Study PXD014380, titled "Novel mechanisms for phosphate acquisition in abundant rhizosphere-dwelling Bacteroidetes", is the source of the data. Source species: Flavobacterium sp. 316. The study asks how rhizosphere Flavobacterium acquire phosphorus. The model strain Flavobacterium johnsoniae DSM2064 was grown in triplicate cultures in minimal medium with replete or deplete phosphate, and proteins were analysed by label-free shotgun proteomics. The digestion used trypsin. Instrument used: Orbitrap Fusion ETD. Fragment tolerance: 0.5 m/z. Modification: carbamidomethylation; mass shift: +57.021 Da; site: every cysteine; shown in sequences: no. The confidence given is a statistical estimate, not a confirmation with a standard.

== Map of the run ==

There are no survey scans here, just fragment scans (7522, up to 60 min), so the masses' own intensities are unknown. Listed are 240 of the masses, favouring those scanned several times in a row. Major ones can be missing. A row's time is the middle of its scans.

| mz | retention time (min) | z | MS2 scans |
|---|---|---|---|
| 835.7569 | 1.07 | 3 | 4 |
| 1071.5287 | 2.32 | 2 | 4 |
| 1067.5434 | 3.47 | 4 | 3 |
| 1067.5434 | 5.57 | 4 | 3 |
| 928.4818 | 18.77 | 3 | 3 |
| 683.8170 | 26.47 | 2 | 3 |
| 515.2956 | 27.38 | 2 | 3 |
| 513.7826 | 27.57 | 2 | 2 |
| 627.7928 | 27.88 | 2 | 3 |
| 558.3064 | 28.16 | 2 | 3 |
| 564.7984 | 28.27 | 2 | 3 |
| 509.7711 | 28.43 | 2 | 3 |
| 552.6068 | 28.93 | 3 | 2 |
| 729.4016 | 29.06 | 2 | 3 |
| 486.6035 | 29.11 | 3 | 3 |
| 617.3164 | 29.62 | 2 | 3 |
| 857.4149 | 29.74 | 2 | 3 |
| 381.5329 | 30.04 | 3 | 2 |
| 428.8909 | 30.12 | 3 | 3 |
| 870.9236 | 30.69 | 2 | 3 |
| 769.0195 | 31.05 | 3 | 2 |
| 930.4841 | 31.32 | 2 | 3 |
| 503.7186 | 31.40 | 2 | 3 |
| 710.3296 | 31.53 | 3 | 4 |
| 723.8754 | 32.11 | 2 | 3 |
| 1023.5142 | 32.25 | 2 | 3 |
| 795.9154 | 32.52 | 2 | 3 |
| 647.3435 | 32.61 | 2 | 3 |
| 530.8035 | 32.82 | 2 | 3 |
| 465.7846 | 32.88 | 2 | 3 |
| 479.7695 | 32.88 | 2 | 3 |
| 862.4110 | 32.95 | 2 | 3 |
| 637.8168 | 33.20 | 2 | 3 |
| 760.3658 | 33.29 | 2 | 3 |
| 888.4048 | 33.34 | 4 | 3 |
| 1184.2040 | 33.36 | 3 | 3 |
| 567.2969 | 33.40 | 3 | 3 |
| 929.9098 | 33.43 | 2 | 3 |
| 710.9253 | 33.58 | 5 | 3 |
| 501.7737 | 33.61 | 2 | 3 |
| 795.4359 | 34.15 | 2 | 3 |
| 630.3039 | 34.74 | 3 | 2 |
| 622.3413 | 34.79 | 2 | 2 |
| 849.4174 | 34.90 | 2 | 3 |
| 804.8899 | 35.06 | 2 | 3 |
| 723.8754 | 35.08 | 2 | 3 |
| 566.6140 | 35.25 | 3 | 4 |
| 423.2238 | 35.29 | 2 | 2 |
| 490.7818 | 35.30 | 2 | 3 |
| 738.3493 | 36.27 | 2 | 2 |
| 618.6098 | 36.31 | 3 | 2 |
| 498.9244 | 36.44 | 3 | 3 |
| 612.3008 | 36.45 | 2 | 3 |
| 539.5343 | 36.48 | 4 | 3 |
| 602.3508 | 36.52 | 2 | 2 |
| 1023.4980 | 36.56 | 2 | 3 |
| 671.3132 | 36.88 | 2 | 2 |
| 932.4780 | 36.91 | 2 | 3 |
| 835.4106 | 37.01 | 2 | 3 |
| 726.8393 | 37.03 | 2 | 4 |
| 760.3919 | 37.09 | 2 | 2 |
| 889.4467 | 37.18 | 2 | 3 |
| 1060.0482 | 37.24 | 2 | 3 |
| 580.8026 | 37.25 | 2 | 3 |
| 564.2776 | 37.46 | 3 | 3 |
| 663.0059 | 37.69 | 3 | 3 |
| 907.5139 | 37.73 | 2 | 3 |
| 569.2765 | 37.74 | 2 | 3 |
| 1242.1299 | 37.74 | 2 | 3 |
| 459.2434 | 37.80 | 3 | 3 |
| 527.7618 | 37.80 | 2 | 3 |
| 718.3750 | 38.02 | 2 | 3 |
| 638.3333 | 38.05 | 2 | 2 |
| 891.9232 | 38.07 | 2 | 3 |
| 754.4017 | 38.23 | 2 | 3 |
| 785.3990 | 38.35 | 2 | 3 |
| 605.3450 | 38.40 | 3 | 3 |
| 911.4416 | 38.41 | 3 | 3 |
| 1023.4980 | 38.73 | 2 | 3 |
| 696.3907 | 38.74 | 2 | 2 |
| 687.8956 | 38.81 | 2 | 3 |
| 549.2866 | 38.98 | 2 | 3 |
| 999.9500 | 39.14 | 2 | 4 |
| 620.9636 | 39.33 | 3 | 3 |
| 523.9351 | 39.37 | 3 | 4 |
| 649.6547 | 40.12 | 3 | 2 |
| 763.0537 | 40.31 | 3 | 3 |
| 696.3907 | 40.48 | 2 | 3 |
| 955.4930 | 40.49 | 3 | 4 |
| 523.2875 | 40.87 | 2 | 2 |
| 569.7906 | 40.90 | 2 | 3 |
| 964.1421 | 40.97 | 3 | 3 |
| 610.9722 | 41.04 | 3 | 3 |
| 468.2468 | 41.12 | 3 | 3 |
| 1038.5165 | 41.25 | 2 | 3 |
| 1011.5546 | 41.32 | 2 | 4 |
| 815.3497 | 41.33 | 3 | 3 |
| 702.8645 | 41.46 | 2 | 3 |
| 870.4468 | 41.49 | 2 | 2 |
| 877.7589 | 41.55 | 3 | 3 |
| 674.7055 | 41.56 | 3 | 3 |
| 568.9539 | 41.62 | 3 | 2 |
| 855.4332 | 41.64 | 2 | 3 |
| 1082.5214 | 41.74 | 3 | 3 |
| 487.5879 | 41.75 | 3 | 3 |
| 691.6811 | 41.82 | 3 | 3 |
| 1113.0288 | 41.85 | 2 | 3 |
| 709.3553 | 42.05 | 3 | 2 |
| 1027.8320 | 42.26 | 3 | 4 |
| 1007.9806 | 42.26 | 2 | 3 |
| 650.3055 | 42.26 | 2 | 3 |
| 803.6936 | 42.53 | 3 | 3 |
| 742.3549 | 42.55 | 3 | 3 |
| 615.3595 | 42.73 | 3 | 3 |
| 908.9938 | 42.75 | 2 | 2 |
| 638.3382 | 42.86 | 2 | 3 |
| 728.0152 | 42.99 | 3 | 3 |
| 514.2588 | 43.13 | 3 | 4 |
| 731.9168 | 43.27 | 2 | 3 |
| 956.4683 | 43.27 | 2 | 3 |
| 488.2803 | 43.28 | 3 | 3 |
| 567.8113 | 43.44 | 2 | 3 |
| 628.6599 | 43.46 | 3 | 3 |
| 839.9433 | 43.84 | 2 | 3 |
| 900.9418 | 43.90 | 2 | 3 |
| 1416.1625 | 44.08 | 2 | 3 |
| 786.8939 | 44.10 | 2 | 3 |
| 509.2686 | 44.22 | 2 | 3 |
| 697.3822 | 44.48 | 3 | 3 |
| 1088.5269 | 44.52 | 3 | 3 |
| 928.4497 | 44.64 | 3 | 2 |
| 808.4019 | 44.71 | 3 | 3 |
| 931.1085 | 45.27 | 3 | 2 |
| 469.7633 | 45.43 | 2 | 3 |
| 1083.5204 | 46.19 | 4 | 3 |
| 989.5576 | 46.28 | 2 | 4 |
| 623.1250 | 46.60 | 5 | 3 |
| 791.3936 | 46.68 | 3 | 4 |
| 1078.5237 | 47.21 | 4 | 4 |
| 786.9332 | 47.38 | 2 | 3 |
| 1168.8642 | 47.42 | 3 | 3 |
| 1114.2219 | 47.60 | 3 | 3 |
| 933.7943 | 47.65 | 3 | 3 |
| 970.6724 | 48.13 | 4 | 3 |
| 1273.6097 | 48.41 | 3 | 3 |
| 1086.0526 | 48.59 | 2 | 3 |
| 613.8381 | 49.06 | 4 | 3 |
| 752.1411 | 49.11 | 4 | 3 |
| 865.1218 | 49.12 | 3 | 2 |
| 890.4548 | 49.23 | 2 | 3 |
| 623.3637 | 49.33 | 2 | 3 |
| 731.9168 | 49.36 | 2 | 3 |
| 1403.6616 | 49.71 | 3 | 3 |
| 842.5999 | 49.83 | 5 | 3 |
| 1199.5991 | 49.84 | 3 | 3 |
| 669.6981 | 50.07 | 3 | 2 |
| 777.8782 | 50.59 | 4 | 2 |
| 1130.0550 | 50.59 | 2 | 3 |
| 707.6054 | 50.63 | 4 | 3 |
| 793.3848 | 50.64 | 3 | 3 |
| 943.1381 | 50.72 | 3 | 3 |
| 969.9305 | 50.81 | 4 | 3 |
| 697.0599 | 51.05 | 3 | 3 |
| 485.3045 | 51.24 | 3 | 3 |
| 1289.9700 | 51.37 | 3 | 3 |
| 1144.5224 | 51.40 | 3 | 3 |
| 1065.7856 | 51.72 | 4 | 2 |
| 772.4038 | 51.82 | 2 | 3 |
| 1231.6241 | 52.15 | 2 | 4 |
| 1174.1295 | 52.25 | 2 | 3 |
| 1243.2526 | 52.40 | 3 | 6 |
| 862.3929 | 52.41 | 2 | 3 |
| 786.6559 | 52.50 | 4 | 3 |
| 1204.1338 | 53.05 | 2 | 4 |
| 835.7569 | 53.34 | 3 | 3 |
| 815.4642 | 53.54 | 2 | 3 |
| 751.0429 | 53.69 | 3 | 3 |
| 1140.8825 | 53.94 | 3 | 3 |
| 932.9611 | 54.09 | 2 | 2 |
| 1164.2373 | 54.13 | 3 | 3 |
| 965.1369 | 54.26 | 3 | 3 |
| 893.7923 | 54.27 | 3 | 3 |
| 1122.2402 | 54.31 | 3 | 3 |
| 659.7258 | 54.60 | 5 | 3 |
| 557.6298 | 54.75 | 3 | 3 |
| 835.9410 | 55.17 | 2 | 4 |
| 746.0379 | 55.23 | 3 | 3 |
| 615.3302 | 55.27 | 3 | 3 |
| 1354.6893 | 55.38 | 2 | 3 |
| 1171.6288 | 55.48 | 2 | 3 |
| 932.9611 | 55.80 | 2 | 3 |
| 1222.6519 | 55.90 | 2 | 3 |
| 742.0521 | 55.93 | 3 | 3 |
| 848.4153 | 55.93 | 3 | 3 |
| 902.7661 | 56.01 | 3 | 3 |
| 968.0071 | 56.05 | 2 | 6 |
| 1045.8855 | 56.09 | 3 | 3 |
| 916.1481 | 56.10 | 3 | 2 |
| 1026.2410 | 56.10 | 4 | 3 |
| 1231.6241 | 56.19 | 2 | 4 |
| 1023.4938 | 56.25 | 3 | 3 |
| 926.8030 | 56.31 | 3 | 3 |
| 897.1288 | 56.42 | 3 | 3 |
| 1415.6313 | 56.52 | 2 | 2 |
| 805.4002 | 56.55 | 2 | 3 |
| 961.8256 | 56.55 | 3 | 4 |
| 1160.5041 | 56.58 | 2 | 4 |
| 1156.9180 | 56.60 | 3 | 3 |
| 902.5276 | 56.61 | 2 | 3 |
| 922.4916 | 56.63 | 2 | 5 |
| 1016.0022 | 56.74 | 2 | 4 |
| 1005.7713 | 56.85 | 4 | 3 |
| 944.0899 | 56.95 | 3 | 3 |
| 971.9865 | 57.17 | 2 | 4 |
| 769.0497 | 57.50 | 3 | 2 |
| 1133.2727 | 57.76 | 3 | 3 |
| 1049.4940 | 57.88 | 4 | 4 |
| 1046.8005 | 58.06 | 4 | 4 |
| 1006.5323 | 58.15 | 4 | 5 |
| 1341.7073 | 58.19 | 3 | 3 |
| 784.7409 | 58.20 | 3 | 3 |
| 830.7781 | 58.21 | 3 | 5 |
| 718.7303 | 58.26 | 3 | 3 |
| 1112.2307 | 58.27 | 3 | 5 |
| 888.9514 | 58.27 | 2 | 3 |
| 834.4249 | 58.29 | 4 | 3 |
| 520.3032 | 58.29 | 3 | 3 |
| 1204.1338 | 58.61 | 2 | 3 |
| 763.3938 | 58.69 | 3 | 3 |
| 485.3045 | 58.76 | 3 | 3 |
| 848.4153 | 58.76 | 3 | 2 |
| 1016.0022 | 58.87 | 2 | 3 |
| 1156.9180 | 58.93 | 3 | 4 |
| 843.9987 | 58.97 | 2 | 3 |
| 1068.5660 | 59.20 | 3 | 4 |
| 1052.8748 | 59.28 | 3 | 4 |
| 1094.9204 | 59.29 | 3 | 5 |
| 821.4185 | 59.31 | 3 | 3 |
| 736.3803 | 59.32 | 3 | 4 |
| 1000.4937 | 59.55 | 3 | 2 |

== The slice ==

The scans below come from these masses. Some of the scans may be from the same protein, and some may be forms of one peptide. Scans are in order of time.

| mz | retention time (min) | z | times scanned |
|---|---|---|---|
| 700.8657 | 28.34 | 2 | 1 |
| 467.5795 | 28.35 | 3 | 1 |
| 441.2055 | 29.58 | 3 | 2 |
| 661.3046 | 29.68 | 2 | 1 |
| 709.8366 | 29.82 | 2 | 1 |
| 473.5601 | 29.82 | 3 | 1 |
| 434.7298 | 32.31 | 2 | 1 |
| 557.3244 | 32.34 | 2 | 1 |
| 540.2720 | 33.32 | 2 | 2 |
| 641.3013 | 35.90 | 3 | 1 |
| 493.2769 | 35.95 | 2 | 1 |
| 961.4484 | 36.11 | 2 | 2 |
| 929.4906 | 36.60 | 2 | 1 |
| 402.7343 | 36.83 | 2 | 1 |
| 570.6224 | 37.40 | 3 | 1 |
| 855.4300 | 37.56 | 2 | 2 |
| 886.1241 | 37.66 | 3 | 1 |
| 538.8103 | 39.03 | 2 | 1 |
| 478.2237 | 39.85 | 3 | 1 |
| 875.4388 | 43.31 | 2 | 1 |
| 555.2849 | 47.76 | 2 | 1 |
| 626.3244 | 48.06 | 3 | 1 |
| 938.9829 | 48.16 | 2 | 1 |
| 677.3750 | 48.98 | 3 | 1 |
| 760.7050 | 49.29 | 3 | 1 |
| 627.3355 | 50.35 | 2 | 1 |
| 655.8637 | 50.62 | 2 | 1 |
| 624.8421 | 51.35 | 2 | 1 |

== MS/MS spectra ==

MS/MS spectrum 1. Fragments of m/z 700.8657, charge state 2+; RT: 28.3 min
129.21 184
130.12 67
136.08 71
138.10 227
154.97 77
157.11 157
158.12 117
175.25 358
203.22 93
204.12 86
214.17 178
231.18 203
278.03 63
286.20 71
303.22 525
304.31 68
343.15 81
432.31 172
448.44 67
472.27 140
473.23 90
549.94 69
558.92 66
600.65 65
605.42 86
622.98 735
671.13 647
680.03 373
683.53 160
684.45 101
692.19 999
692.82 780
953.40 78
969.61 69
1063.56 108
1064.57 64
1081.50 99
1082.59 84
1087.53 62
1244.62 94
Potential peptides:
* RGEELRVEEQR, 99%
Matched peaks:
ion	m/z
a1	129.21
y1-H2O	157.11
y1	175.25
b2	214.17
y2-NH3	286.20
y2	303.22
b3	343.15
y3	432.31
b4	472.27
b9^2	549.94
y10^2	622.98
precursor-H2O^2	692.19
precursor-NH3^2	692.82
b8	969.61
b9-NH3	1081.50
b9-NH3 iso1	1082.59
y10	1244.62

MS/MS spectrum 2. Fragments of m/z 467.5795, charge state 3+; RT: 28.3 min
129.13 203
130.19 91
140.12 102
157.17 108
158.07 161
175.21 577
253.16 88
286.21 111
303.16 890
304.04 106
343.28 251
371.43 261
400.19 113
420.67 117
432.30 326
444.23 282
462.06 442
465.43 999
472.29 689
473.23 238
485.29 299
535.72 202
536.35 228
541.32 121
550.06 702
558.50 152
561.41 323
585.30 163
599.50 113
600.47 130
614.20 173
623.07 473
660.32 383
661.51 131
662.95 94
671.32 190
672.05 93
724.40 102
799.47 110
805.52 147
Same neutral mass as scan 1, at another charge and at about the same time. Recurring here: that scan's b3, b4, b9^2, y1, y2, y3 and y10^2.
Potential peptides:
* RGEELRVEEQR, 99%
Matched peaks:
ion	m/z
a1	129.13
y1-H2O	157.17
y1-NH3	158.07
y1	175.21
y2-NH3	286.21
y2	303.16
b3	343.28
b6^2	371.43
b7^2	420.67
y3	432.30
precursor-H2O^3	462.06
y7^2	465.43
b4	472.29
b4 iso1	473.23
b8^2	485.29
b9^2	550.06
y4	561.41
b5	585.30
b10^2 or y10-H2O^2	614.20
y10^2	623.07
y5	660.32
y5 iso1	661.51

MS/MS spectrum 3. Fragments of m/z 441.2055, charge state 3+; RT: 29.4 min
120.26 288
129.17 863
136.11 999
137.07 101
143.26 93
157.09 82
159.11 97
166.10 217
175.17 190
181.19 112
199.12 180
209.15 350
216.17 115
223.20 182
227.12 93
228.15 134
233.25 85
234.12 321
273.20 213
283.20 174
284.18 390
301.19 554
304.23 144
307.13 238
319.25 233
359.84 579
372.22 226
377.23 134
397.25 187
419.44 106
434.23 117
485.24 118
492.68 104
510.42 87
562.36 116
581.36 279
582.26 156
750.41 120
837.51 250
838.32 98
Potential peptides:
* SSYFSSTKDGSR, 99%
Matched peaks:
ion	m/z
imm(F)	120.26
imm(Y)	136.11
b2-H2O or y1-H2O	157.09
y1 or b2	175.17
y3-H2O	301.19
y3	319.25
y8^2	419.44
y4	434.23
b4	485.24
y9^2	492.68
y5	562.36
y7	750.41
y8	837.51
y8 iso1	838.32

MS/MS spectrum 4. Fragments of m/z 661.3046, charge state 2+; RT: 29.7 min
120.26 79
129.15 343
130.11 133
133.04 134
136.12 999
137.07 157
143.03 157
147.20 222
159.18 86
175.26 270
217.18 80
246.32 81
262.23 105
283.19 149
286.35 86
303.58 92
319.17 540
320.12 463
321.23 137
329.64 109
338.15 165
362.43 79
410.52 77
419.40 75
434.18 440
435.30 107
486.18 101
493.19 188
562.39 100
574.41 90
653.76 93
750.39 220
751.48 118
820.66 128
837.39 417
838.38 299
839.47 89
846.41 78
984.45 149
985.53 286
Same neutral mass as scan 3, at another charge and at about the same time. The peaks in common include scan 3's y3, y4, y5, y7, y8 and y8^2.
Potential peptides:
* SSYFSSTKDGSR, 99%
Matched peaks:
ion	m/z
imm(F)	120.26
imm(Y)	136.12
a2	147.20
y1 or b2	175.26
y2	262.23
y3	319.17
b3	338.15
y8^2	419.40
y4	434.18
y4 iso1	435.30
y5	562.39
y10^2 or b11^2	574.41
y7	750.39
y7 iso1	751.48
y8	837.39
y9	984.45
b9-H2O	985.53

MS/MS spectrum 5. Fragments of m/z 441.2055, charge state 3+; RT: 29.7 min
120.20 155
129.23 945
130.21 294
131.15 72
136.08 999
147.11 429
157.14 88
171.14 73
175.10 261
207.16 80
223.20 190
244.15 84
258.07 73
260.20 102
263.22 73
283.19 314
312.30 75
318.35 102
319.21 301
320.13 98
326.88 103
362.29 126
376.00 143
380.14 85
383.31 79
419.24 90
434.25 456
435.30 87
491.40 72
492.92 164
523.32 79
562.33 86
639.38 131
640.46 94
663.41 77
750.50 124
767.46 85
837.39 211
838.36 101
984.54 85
The same precursor as scan 3 and at about the same time. The peaks in common include that scan's y3, y4, y5, y7, y8, y8^2 and y9^2.
Potential peptides:
* SSYFSSTKDGSR, 99%
Matched peaks:
ion	m/z
imm(F)	120.20
imm(Y)	136.08
a2	147.11
y1-H2O or b2-H2O	157.14
y1 or b2	175.10
y2-H2O	244.15
y3	319.21
y7^2	376.00
y10^3	383.31
y8^2	419.24
y4	434.25
y4 iso1	435.30
y9^2	492.92
y5	562.33
y6	663.41
y7	750.50
y8	837.39
y8 iso1	838.36
y9	984.54

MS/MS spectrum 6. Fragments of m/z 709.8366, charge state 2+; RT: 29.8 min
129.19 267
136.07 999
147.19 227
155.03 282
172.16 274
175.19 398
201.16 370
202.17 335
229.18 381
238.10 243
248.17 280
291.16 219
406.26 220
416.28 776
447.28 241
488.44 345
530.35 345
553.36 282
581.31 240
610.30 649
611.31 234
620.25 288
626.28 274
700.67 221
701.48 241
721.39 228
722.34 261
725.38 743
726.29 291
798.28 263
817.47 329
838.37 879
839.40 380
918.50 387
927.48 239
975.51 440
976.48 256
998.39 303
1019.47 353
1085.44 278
Potential peptides:
* VENTHIDYTGNR, 99%
Matched peaks:
ion	m/z
imm(Y)	136.07
y1	175.19
a2	201.16
b2	229.18
a4	416.28
y4	447.28
y8^2	488.44
a5	553.36
b5	581.31
y5	610.30
y5 iso1	611.31
precursor-H2O^2	700.67
y6	725.38
y6 iso1	726.29
y7	838.37
y7 iso1	839.40
y8	975.51
y8 iso1	976.48

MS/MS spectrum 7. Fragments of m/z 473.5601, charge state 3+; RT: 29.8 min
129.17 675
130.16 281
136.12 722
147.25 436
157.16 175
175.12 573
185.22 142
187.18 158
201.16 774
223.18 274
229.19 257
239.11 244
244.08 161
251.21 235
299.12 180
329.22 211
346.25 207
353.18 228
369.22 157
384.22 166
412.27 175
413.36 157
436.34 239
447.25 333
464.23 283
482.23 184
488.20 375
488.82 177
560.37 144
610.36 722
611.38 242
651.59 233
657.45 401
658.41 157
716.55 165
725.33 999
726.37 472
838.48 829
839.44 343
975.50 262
Same neutral mass as scan 6, at another charge and at about the same time. Shared peaks include scan 6's b2, y1, y4, y5, y6, y7, y8 and y8^2.
Potential peptides:
* VENTHIDYTGNR, 99%
Matched peaks:
ion	m/z
imm(Y)	136.12
y1-H2O	157.16
y1	175.12
a2	201.16
b2	229.19
y3-NH3	329.22
y3	346.25
y4	447.25
y8^2	488.20
y5	610.36
y5 iso1	611.38
y6	725.33
y6 iso1	726.37
y7	838.48
y7 iso1	839.44
y8	975.50

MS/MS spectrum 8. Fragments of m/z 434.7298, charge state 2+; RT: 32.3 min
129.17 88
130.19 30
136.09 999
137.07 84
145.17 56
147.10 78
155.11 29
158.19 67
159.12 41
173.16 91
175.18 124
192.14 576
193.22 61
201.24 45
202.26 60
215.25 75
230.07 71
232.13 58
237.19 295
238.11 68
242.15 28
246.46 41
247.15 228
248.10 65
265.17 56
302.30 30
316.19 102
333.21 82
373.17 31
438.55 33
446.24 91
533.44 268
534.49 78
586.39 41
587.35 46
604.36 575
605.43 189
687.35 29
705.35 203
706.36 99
Potential peptides:
* YTASLTGR, 99%
Matched peaks:
ion	m/z
y1-NH3	158.19
y1	175.18
y2	232.13
a2	237.19
b2-H2O	247.15
b2	265.17
y3-NH3	316.19
y3	333.21
y4	446.24
y5	533.44
y5 iso1	534.49
y6-H2O	586.39
y6-NH3	587.35
y6	604.36
y6 iso1	605.43
y7-H2O	687.35
y7	705.35
y7 iso1	706.36

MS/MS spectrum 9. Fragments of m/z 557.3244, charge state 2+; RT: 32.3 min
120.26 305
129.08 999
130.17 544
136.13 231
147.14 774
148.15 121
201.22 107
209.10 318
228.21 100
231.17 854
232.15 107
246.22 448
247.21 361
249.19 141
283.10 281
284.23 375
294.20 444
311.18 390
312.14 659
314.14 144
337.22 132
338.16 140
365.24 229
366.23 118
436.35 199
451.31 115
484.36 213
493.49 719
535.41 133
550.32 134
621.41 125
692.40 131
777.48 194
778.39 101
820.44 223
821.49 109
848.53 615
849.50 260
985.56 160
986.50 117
Potential peptides: unknown

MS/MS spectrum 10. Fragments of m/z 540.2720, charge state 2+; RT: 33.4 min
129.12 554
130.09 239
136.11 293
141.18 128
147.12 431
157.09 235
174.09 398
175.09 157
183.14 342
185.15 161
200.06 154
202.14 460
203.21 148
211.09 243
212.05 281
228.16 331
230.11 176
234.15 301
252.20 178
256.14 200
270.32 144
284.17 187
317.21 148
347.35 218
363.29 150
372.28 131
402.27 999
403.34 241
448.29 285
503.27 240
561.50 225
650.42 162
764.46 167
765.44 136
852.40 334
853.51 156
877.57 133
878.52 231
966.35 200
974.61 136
Potential peptides:
* INSDFTPASK, 99%
Matched peaks:
ion	m/z
y1-H2O	129.12
y1	147.12
a2	200.06
b2-NH3	211.09
b2	228.16
y2	234.15
y5^2	252.20
y4	402.27
y4 iso1	403.34
y5	503.27
y6	650.42
y8	852.40
y8 iso1	853.51
y9	966.35

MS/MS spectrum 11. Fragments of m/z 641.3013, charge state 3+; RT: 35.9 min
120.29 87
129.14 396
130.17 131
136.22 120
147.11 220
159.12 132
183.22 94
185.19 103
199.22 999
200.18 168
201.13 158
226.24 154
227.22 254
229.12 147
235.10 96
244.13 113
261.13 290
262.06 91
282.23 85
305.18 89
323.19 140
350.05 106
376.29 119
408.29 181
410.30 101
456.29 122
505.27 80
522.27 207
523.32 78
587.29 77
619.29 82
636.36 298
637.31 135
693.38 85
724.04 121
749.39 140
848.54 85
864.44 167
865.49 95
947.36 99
Potential peptides:
* IIANHSGMSM(ox)DINNFNK, 65%
* IIANHSGM(ox)SMDINNFNK, 30%
Matched peaks (first sequence):
ion	m/z
y1-H2O	129.14
y1	147.11
a2	199.22
b2	227.22
y2-NH3	244.13
y2	261.13
y3	408.29
b9^2	456.29
y4-NH3	505.27
y4	522.27
y4 iso1	523.32
b11^2	587.29
b6-NH3 or y5-NH3	619.29
y5 or b6	636.36
b7	693.38
y6	749.39
y15^2	848.54
y7	864.44
y7 iso1	865.49

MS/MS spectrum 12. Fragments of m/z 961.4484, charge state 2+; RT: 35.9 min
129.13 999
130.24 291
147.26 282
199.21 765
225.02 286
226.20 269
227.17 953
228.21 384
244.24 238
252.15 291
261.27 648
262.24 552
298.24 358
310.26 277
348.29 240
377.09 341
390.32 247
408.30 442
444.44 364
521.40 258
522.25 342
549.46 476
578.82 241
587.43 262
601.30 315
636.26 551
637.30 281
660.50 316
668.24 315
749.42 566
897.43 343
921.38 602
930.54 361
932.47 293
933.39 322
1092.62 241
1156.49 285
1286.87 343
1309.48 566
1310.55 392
Potential peptides:
* IIANHSGM(ox)SMDINNFNK, 60%
* IIANHSGMSM(ox)DINNFNK, 35%
Matched peaks (first sequence):
ion	m/z
y1-H2O	129.13
y1	147.26
a2	199.21
b2	227.17
y2-NH3	244.24
y2	261.27
b3	298.24
y3-H2O	390.32
y3	408.30
a5	521.40
y4	522.25
b5	549.46
b11^2	587.43
y5 or b6	636.26
y6	749.42
b11-NH3	1156.49
y11 or b12	1286.87

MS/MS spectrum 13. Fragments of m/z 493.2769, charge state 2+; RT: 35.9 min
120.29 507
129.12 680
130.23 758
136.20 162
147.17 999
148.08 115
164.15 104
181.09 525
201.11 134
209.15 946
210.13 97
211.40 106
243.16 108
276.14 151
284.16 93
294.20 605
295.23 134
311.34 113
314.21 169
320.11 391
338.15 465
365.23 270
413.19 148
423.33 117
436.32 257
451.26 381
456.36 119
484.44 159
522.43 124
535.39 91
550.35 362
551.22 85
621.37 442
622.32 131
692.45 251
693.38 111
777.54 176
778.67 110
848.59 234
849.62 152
Potential peptides: no confident match

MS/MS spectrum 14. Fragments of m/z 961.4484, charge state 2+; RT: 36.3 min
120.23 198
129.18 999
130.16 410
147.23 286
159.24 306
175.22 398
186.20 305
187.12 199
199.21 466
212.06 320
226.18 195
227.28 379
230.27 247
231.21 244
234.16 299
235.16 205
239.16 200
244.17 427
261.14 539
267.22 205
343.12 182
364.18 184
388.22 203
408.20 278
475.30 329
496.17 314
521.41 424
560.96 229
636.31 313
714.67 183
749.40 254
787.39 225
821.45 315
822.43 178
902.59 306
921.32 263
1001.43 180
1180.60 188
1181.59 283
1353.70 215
Potential peptides:
* IIANHSGM(ox)SMDINNFNK, 55%
* IIANHSGMSM(ox)DINNFNK, 35%
Matched peaks (first sequence):
ion	m/z
imm(F)	120.23
y1-H2O	129.18
y1	147.23
a2	199.21
b2	227.28
y2-NH3	244.17
y2	261.14
y3	408.20
y5 or b6	636.31
y6	749.40

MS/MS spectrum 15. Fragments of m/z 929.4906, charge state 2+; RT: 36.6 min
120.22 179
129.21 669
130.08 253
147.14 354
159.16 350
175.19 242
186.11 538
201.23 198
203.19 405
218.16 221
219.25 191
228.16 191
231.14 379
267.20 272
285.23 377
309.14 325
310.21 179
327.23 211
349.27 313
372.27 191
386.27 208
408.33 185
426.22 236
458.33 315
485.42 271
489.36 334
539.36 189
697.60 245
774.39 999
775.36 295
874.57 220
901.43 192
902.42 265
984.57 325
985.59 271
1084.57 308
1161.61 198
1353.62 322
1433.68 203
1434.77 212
Potential peptides: unknown

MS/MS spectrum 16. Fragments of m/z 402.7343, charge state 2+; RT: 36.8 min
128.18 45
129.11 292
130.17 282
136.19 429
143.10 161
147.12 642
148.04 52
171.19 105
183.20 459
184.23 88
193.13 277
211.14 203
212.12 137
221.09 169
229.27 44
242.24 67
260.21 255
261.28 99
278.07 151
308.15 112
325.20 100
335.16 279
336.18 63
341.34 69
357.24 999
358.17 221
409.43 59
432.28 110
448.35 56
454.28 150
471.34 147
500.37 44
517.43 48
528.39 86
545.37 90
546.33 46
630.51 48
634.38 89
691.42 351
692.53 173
Potential peptides:
* IGYNPLK, 99%
Matched peaks:
ion	m/z
y1-H2O	129.11
imm(Y)	136.19
a2	143.10
y1	147.12
b2	171.19
y2-H2O	242.24
y2	260.21
y3	357.24
y3 iso1	358.17
b4	448.35
y4-NH3	454.28
y4	471.34
b5	545.37
y5	634.38
y6	691.42
y6 iso1	692.53

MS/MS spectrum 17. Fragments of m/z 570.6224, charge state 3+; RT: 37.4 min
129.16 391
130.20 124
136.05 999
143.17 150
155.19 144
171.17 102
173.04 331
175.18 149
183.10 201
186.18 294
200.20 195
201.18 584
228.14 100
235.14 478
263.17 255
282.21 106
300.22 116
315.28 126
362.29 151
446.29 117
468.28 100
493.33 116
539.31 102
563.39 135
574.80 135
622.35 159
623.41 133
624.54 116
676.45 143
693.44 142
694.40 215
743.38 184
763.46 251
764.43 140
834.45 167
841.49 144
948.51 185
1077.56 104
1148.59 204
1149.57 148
Potential peptides:
* EAVYVAENASLEMKR, 99%
Matched peaks:
ion	m/z
imm(Y)	136.05
a2	173.04
y1	175.18
b2-H2O	183.10
b2	201.18
b3-H2O or y4^2	282.21
b3	300.22
y9^2	539.31
y4	563.39
y5	676.45
y6	763.46
y6 iso1	764.43
y7	834.45
y8	948.51
y9	1077.56
y10	1148.59
y10 iso1	1149.57

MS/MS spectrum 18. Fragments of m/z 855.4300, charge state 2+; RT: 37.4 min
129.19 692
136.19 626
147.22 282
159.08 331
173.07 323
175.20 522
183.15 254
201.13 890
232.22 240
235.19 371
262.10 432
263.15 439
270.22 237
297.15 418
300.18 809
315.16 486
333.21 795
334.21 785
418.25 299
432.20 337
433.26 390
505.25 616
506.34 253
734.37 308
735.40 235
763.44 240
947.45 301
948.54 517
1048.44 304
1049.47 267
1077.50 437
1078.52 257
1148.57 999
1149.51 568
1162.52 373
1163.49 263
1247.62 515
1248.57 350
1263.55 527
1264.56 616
The same neutral mass as scan 17, at another charge and at about the same time. Shared peaks include scan 17's b2, b3, y1, y6, y8, y9 and y10.
Potential peptides:
* EAVYVAENASLEMKR, 99%
Matched peaks:
ion	m/z
imm(Y)	136.19
a2	173.07
y1	175.20
b2-H2O	183.15
b2	201.13
b3	300.18
y6	763.44
b9	947.45
y8	948.54
y9	1077.50
y9 iso1	1078.52
y10	1148.57
y10 iso1	1149.51
y11	1247.62
y11 iso1	1248.57

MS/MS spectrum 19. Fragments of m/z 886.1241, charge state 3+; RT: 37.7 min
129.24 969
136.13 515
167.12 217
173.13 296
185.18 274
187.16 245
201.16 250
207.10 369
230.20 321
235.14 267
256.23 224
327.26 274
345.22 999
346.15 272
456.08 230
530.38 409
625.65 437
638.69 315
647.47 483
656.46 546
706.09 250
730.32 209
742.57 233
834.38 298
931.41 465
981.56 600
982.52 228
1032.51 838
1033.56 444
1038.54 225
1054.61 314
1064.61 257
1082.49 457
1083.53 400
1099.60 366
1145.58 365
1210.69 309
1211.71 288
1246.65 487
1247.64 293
Potential peptides: no reliable match

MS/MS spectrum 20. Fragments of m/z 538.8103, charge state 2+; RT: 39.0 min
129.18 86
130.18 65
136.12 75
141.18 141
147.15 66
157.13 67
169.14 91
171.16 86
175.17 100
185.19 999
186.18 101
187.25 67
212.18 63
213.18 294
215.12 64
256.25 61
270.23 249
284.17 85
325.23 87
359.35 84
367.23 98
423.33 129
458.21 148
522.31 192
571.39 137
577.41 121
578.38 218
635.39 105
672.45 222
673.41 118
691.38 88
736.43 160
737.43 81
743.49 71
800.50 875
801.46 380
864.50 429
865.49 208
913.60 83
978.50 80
Potential peptides:
* VLGATLVSM(ox)R(me), 70%
Matched peaks:
ion	m/z
y1-H2O	171.16
a2	185.19
b2	213.18
b3	270.23
y3	423.33
y4	522.31
y5	635.39
y6	736.43
y6 iso1	737.43
y8	864.50
y8 iso1	865.49

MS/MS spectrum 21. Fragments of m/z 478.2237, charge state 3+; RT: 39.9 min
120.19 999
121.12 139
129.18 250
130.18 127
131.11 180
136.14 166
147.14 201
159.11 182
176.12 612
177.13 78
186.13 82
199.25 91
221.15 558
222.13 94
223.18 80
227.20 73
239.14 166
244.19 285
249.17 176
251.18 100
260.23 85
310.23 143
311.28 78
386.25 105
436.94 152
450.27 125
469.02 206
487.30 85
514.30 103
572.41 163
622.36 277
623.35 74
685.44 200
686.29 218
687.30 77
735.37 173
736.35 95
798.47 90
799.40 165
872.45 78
Potential peptides:
* FTFTHLGDGM(ox)YK, 99%
Matched peaks:
ion	m/z
imm(F)	120.19
y1-H2O	129.18
imm(Y)	136.14
y1	147.14
a2	221.15
b2	249.17
y2	310.23
y8^2	469.02
y4	514.30
y6	686.29
y6 iso1	687.30
y7	799.40

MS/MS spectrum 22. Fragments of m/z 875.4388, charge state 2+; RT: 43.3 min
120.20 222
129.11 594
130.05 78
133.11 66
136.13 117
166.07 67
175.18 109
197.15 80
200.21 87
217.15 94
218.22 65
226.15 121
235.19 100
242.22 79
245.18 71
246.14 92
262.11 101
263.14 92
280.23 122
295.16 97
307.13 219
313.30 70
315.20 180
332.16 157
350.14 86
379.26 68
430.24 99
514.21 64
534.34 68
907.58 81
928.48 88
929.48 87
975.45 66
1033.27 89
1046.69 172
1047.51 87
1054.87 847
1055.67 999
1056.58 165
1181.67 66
Potential peptides:
* KIKFEEMYFNLCK, 90%
Matched peaks:
ion	m/z
imm(F)	120.20
y1-H2O	129.11
imm(Y)	136.13
b2	242.22
y2	307.13
y4	534.34
y7	975.45

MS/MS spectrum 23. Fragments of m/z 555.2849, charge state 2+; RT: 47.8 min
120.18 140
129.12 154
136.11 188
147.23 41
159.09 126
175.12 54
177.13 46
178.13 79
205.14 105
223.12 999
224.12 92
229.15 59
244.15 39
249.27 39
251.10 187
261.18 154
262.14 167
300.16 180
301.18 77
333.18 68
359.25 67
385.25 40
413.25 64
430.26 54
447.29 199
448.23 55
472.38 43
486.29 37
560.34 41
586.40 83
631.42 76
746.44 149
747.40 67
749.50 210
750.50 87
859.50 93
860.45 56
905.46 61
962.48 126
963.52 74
Potential peptides:
* SYIDAIWNK, 99%
Matched peaks:
ion	m/z
y1-H2O	129.12
imm(Y)	136.11
y1	147.23
imm(W)	159.09
a2	223.12
y2-NH3	244.15
b2	251.10
y2	261.18
y3	447.29
y3 iso1	448.23
y4	560.34
y5	631.42
y6	746.44
y6 iso1	747.40
y7	859.50
y7 iso1	860.45
b8	963.52

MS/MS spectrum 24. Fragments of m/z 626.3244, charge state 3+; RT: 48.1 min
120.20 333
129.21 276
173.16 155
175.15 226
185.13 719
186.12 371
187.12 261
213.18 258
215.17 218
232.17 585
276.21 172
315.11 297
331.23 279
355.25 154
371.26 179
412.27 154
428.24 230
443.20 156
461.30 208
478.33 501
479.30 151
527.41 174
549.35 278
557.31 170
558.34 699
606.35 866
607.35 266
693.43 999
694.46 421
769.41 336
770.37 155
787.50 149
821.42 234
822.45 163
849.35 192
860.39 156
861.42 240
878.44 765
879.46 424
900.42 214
Potential peptides:
* VIGEQLEMVGQSGAFVGR, 99%
Matched peaks:
ion	m/z
imm(F)	120.20
y1	175.15
a2	185.13
b2	213.18
y2-NH3	215.17
y2	232.17
y3	331.23
a4	371.26
y4-NH3	461.30
y4	478.33
y4 iso1	479.30
b5	527.41
y5	549.35
y6	606.35
y6 iso1	607.35
y7	693.43
y7 iso1	694.46
b7	769.41
b7 iso1	770.37
y8	821.42
y9-NH3	861.42
y9	878.44
y9 iso1	879.46
b8	900.42

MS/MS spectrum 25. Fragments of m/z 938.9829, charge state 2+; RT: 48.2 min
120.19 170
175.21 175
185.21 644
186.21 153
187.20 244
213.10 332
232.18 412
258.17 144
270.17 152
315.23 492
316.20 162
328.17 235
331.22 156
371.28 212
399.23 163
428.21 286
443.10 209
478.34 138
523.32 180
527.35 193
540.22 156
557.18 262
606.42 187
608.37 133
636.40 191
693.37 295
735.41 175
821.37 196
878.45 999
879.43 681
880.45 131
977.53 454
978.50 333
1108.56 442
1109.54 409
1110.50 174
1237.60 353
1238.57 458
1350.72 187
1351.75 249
The same neutral mass as scan 24, in a different charge state and at about the same time. Shared peaks include that scan's y1, y2, y3, y4, y6, y7, y8 and y9.
Potential peptides:
* VIGEQLEMVGQSGAFVGR, 99%
Matched peaks:
ion	m/z
imm(F)	120.19
y1	175.21
a2	185.21
b2	213.10
y2	232.18
b3	270.17
y3	331.22
a4	371.28
b4	399.23
y4	478.34
b5	527.35
y6	606.42
y7	693.37
y8	821.37
y9	878.45
y9 iso1	879.43
y10	977.53
y10 iso1	978.50
y11	1108.56
y12	1237.60
y13	1350.72

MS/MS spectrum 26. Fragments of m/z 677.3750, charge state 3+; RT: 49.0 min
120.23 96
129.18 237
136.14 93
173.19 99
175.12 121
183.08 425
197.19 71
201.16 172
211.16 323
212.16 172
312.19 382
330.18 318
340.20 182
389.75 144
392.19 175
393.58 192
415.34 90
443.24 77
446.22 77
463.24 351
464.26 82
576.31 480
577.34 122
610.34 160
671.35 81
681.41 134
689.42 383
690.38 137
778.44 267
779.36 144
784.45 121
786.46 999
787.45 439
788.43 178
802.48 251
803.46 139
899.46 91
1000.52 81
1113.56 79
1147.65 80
Potential peptides:
* LSEIPNKTFTLPLIAGCR, 99%
Matched peaks:
ion	m/z
imm(F)	120.23
a2	173.19
y1	175.12
b2-H2O	183.08
b2	201.16
b3-H2O	312.19
b3	330.18
y3	392.19
b4	443.24
y4-NH3	446.22
y4	463.24
y4 iso1	464.26
y5	576.31
y5 iso1	577.34
y6	689.42
y6 iso1	690.38
b14^2	784.45
y7	786.46
y7 iso1	787.45
y8	899.46
y9	1000.52
b10-H2O	1113.56
y10	1147.65

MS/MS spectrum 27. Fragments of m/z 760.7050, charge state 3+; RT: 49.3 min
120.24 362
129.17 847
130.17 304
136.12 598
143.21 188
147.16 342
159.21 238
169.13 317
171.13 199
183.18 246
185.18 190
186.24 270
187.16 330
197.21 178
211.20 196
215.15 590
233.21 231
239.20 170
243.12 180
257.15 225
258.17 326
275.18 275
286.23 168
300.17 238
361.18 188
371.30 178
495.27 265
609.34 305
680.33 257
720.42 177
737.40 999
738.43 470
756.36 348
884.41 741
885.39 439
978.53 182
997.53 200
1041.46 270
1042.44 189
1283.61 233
Potential peptides:
* VDSYKYPMGLELFGANGYQK, 99%
Matched peaks:
ion	m/z
imm(F)	120.24
y1-H2O	129.17
imm(Y)	136.12
y1	147.16
a2	187.16
b2	215.15
b4^2	233.21
y2-H2O	257.15
y2-NH3	258.17
y2	275.18
y4	495.27
y5	609.34
y6	680.33
y7-NH3	720.42
y7	737.40
y7 iso1	738.43
b6	756.36
y8	884.41
y8 iso1	885.39
y9	997.53
b9	1041.46
b9 iso1	1042.44
b11	1283.61

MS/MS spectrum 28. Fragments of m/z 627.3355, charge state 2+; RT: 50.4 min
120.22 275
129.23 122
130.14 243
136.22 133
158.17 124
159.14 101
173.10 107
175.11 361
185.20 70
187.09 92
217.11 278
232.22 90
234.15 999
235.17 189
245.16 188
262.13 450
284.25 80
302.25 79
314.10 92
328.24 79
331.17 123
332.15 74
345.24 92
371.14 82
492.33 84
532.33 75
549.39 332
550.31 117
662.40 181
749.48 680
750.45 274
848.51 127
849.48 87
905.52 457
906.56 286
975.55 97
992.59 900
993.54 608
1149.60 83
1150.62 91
Potential peptides:
* NFSGVSLGFGLR, 99%
Matched peaks:
ion	m/z
imm(F)	120.22
y1-NH3	158.17
y1	175.11
a2	234.15
b2-NH3	245.16
b2	262.13
y3-NH3	328.24
b3-H2O	331.17
y3	345.24
y4	492.33
y5-NH3	532.33
y5	549.39
y5 iso1	550.31
y6	662.40
y7	749.48
y7 iso1	750.45
y8	848.51
y8 iso1	849.48
y9	905.52
y9 iso1	906.56
y10-NH3	975.55
y10	992.59
y10 iso1	993.54

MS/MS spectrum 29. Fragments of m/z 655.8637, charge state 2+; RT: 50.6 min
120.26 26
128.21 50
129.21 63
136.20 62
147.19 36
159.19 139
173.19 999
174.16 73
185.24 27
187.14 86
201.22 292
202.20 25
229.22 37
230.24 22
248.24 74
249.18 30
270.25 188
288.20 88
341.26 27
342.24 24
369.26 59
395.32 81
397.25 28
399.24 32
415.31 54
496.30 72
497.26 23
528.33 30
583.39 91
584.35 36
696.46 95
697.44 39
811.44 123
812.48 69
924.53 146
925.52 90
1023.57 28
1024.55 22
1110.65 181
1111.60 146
Potential peptides: not identified

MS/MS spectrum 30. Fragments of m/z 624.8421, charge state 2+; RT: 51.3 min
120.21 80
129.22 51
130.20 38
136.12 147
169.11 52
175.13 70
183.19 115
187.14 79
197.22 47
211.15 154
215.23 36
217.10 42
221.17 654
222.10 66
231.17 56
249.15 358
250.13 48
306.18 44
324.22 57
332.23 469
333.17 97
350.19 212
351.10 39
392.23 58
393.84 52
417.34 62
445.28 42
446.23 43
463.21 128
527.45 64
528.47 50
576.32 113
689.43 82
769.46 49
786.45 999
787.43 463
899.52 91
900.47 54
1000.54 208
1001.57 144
Relative to scan 26, the neutral mass is about 781.43 Da lighter. The peaks in common include that scan's y1, y3, y5, y6, y7, y8 and y9.
Potential peptides:
* TFTLPLIAGCR, 99%
Matched peaks:
ion	m/z
imm(F)	120.21
y1	175.13
a2	221.17
b2-H2O	231.17
b2	249.15
b3-H2O	332.23
b3	350.19
b3 iso1	351.10
y3	392.23
y7^2	393.84
y4 or b4	463.21
y5	576.32
y6	689.43
y7	786.45
y7 iso1	787.43
y8	899.52
y8 iso1	900.47
y9	1000.54
y9 iso1	1001.57

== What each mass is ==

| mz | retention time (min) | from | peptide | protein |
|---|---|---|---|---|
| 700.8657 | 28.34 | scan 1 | RGEELRVEEQR | Penicillin-binding protein (A0AAC9D4T0) |
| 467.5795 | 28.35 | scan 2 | RGEELRVEEQR | Penicillin-binding protein (A0AAC9D4T0) |
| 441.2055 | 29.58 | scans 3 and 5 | SSYFSSTKDGSR | T9SS C-terminal target domain-containing protein (A0A444W292) |
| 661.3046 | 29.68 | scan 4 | SSYFSSTKDGSR | T9SS C-terminal target domain-containing protein (A0A444W292) |
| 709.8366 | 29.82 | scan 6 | VENTHIDYTGNR | TonB-dependent receptor (A0A444W357) |
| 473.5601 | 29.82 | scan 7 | VENTHIDYTGNR | TonB-dependent receptor (A0A444W357) |
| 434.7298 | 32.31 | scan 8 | YTASLTGR | TonB-dependent receptor, plug (A0A444VYC0) |
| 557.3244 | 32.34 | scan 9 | unlabelled | - |
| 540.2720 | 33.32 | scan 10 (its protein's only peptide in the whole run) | INSDFTPASK | Endonuclease/exonuclease/phosphatase (A0A444W0A2) (rests on one peptide) |
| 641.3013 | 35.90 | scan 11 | IIANHSGMSM(ox)DINNFNK (site uncertain) | Por secretion system C-terminal sorting domain-containing protein (A0ABY0M1U6) |
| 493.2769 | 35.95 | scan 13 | unlabelled | - |
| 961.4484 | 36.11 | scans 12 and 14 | IIANHSGM(ox)SMDINNFNK (site uncertain) | Por secretion system C-terminal sorting domain-containing protein (A0ABY0M1U6) |
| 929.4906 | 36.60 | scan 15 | unlabelled | - |
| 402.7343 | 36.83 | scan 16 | IGYNPLK | CubicO group peptidase, beta-lactamase class C family (A0ABY0LUA5) |
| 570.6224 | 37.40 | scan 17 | EAVYVAENASLEMKR | T9SS C-terminal target domain-containing protein (A0A444W292) |
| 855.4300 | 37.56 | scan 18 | EAVYVAENASLEMKR | T9SS C-terminal target domain-containing protein (A0A444W292) |
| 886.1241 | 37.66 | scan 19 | unlabelled | - |
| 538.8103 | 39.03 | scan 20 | VLGATLVSM(ox)R(me) (uncertain) | CubicO group peptidase, beta-lactamase class C family (A0ABY0LUA5), if the peptide is right |
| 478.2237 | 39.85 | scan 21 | FTFTHLGDGM(ox)YK | Por secretion system C-terminal sorting domain-containing protein (A0ABY0M1U6) |
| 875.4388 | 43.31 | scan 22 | KIKFEEMYFNLCK | T9SS C-terminal target domain-containing protein (A0A444W292) |
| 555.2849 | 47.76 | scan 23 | SYIDAIWNK | Por secretion system C-terminal sorting domain-containing protein (A0ABY0M1U6) |
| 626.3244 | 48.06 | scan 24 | VIGEQLEMVGQSGAFVGR | Por secretion system C-terminal sorting domain-containing protein (A0ABY0M1U6) |
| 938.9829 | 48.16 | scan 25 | VIGEQLEMVGQSGAFVGR | Por secretion system C-terminal sorting domain-containing protein (A0ABY0M1U6) |
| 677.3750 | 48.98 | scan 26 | LSEIPNKTFTLPLIAGCR | Por secretion system C-terminal sorting domain-containing protein (A0ABY0M1U6) |
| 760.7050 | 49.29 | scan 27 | VDSYKYPMGLELFGANGYQK | Por secretion system C-terminal sorting domain-containing protein (A0ABY0M1U6) |
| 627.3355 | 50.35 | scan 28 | NFSGVSLGFGLR | Penicillin-binding protein (A0AAC9D4T0) |
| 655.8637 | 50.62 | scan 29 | unlabelled | - |
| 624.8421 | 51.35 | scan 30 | TFTLPLIAGCR | Por secretion system C-terminal sorting domain-containing protein (A0ABY0M1U6) |

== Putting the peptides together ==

- Scans 1, 2 and 28: 2 peptides of Penicillin-binding protein (BB050_03649, A0AAC9D4T0, Flavobacterium anhuiense). These scans cover residues 288-310 of its 339 residues.
- Scans 3, 4, 5, 17, 18 and 22: 3 peptides of T9SS C-terminal target domain-containing protein (NU08_0578, A0A444W292, Flavobacterium anhuiense). These scans cover residues 260-271, 318-332 and 357-369 of its 430 residues.
- Scans 11, 12, 14, 21, 23, 24, 25, 26, 27 and 30: 7 peptides of Por secretion system C-terminal sorting domain-containing protein (SAMN02927916_4105, A0ABY0M1U6, Flavobacterium anhuiense). These scans cover residues 102-119, 178-197, 252-260, 280-297 and 561-589 of its 882 residues.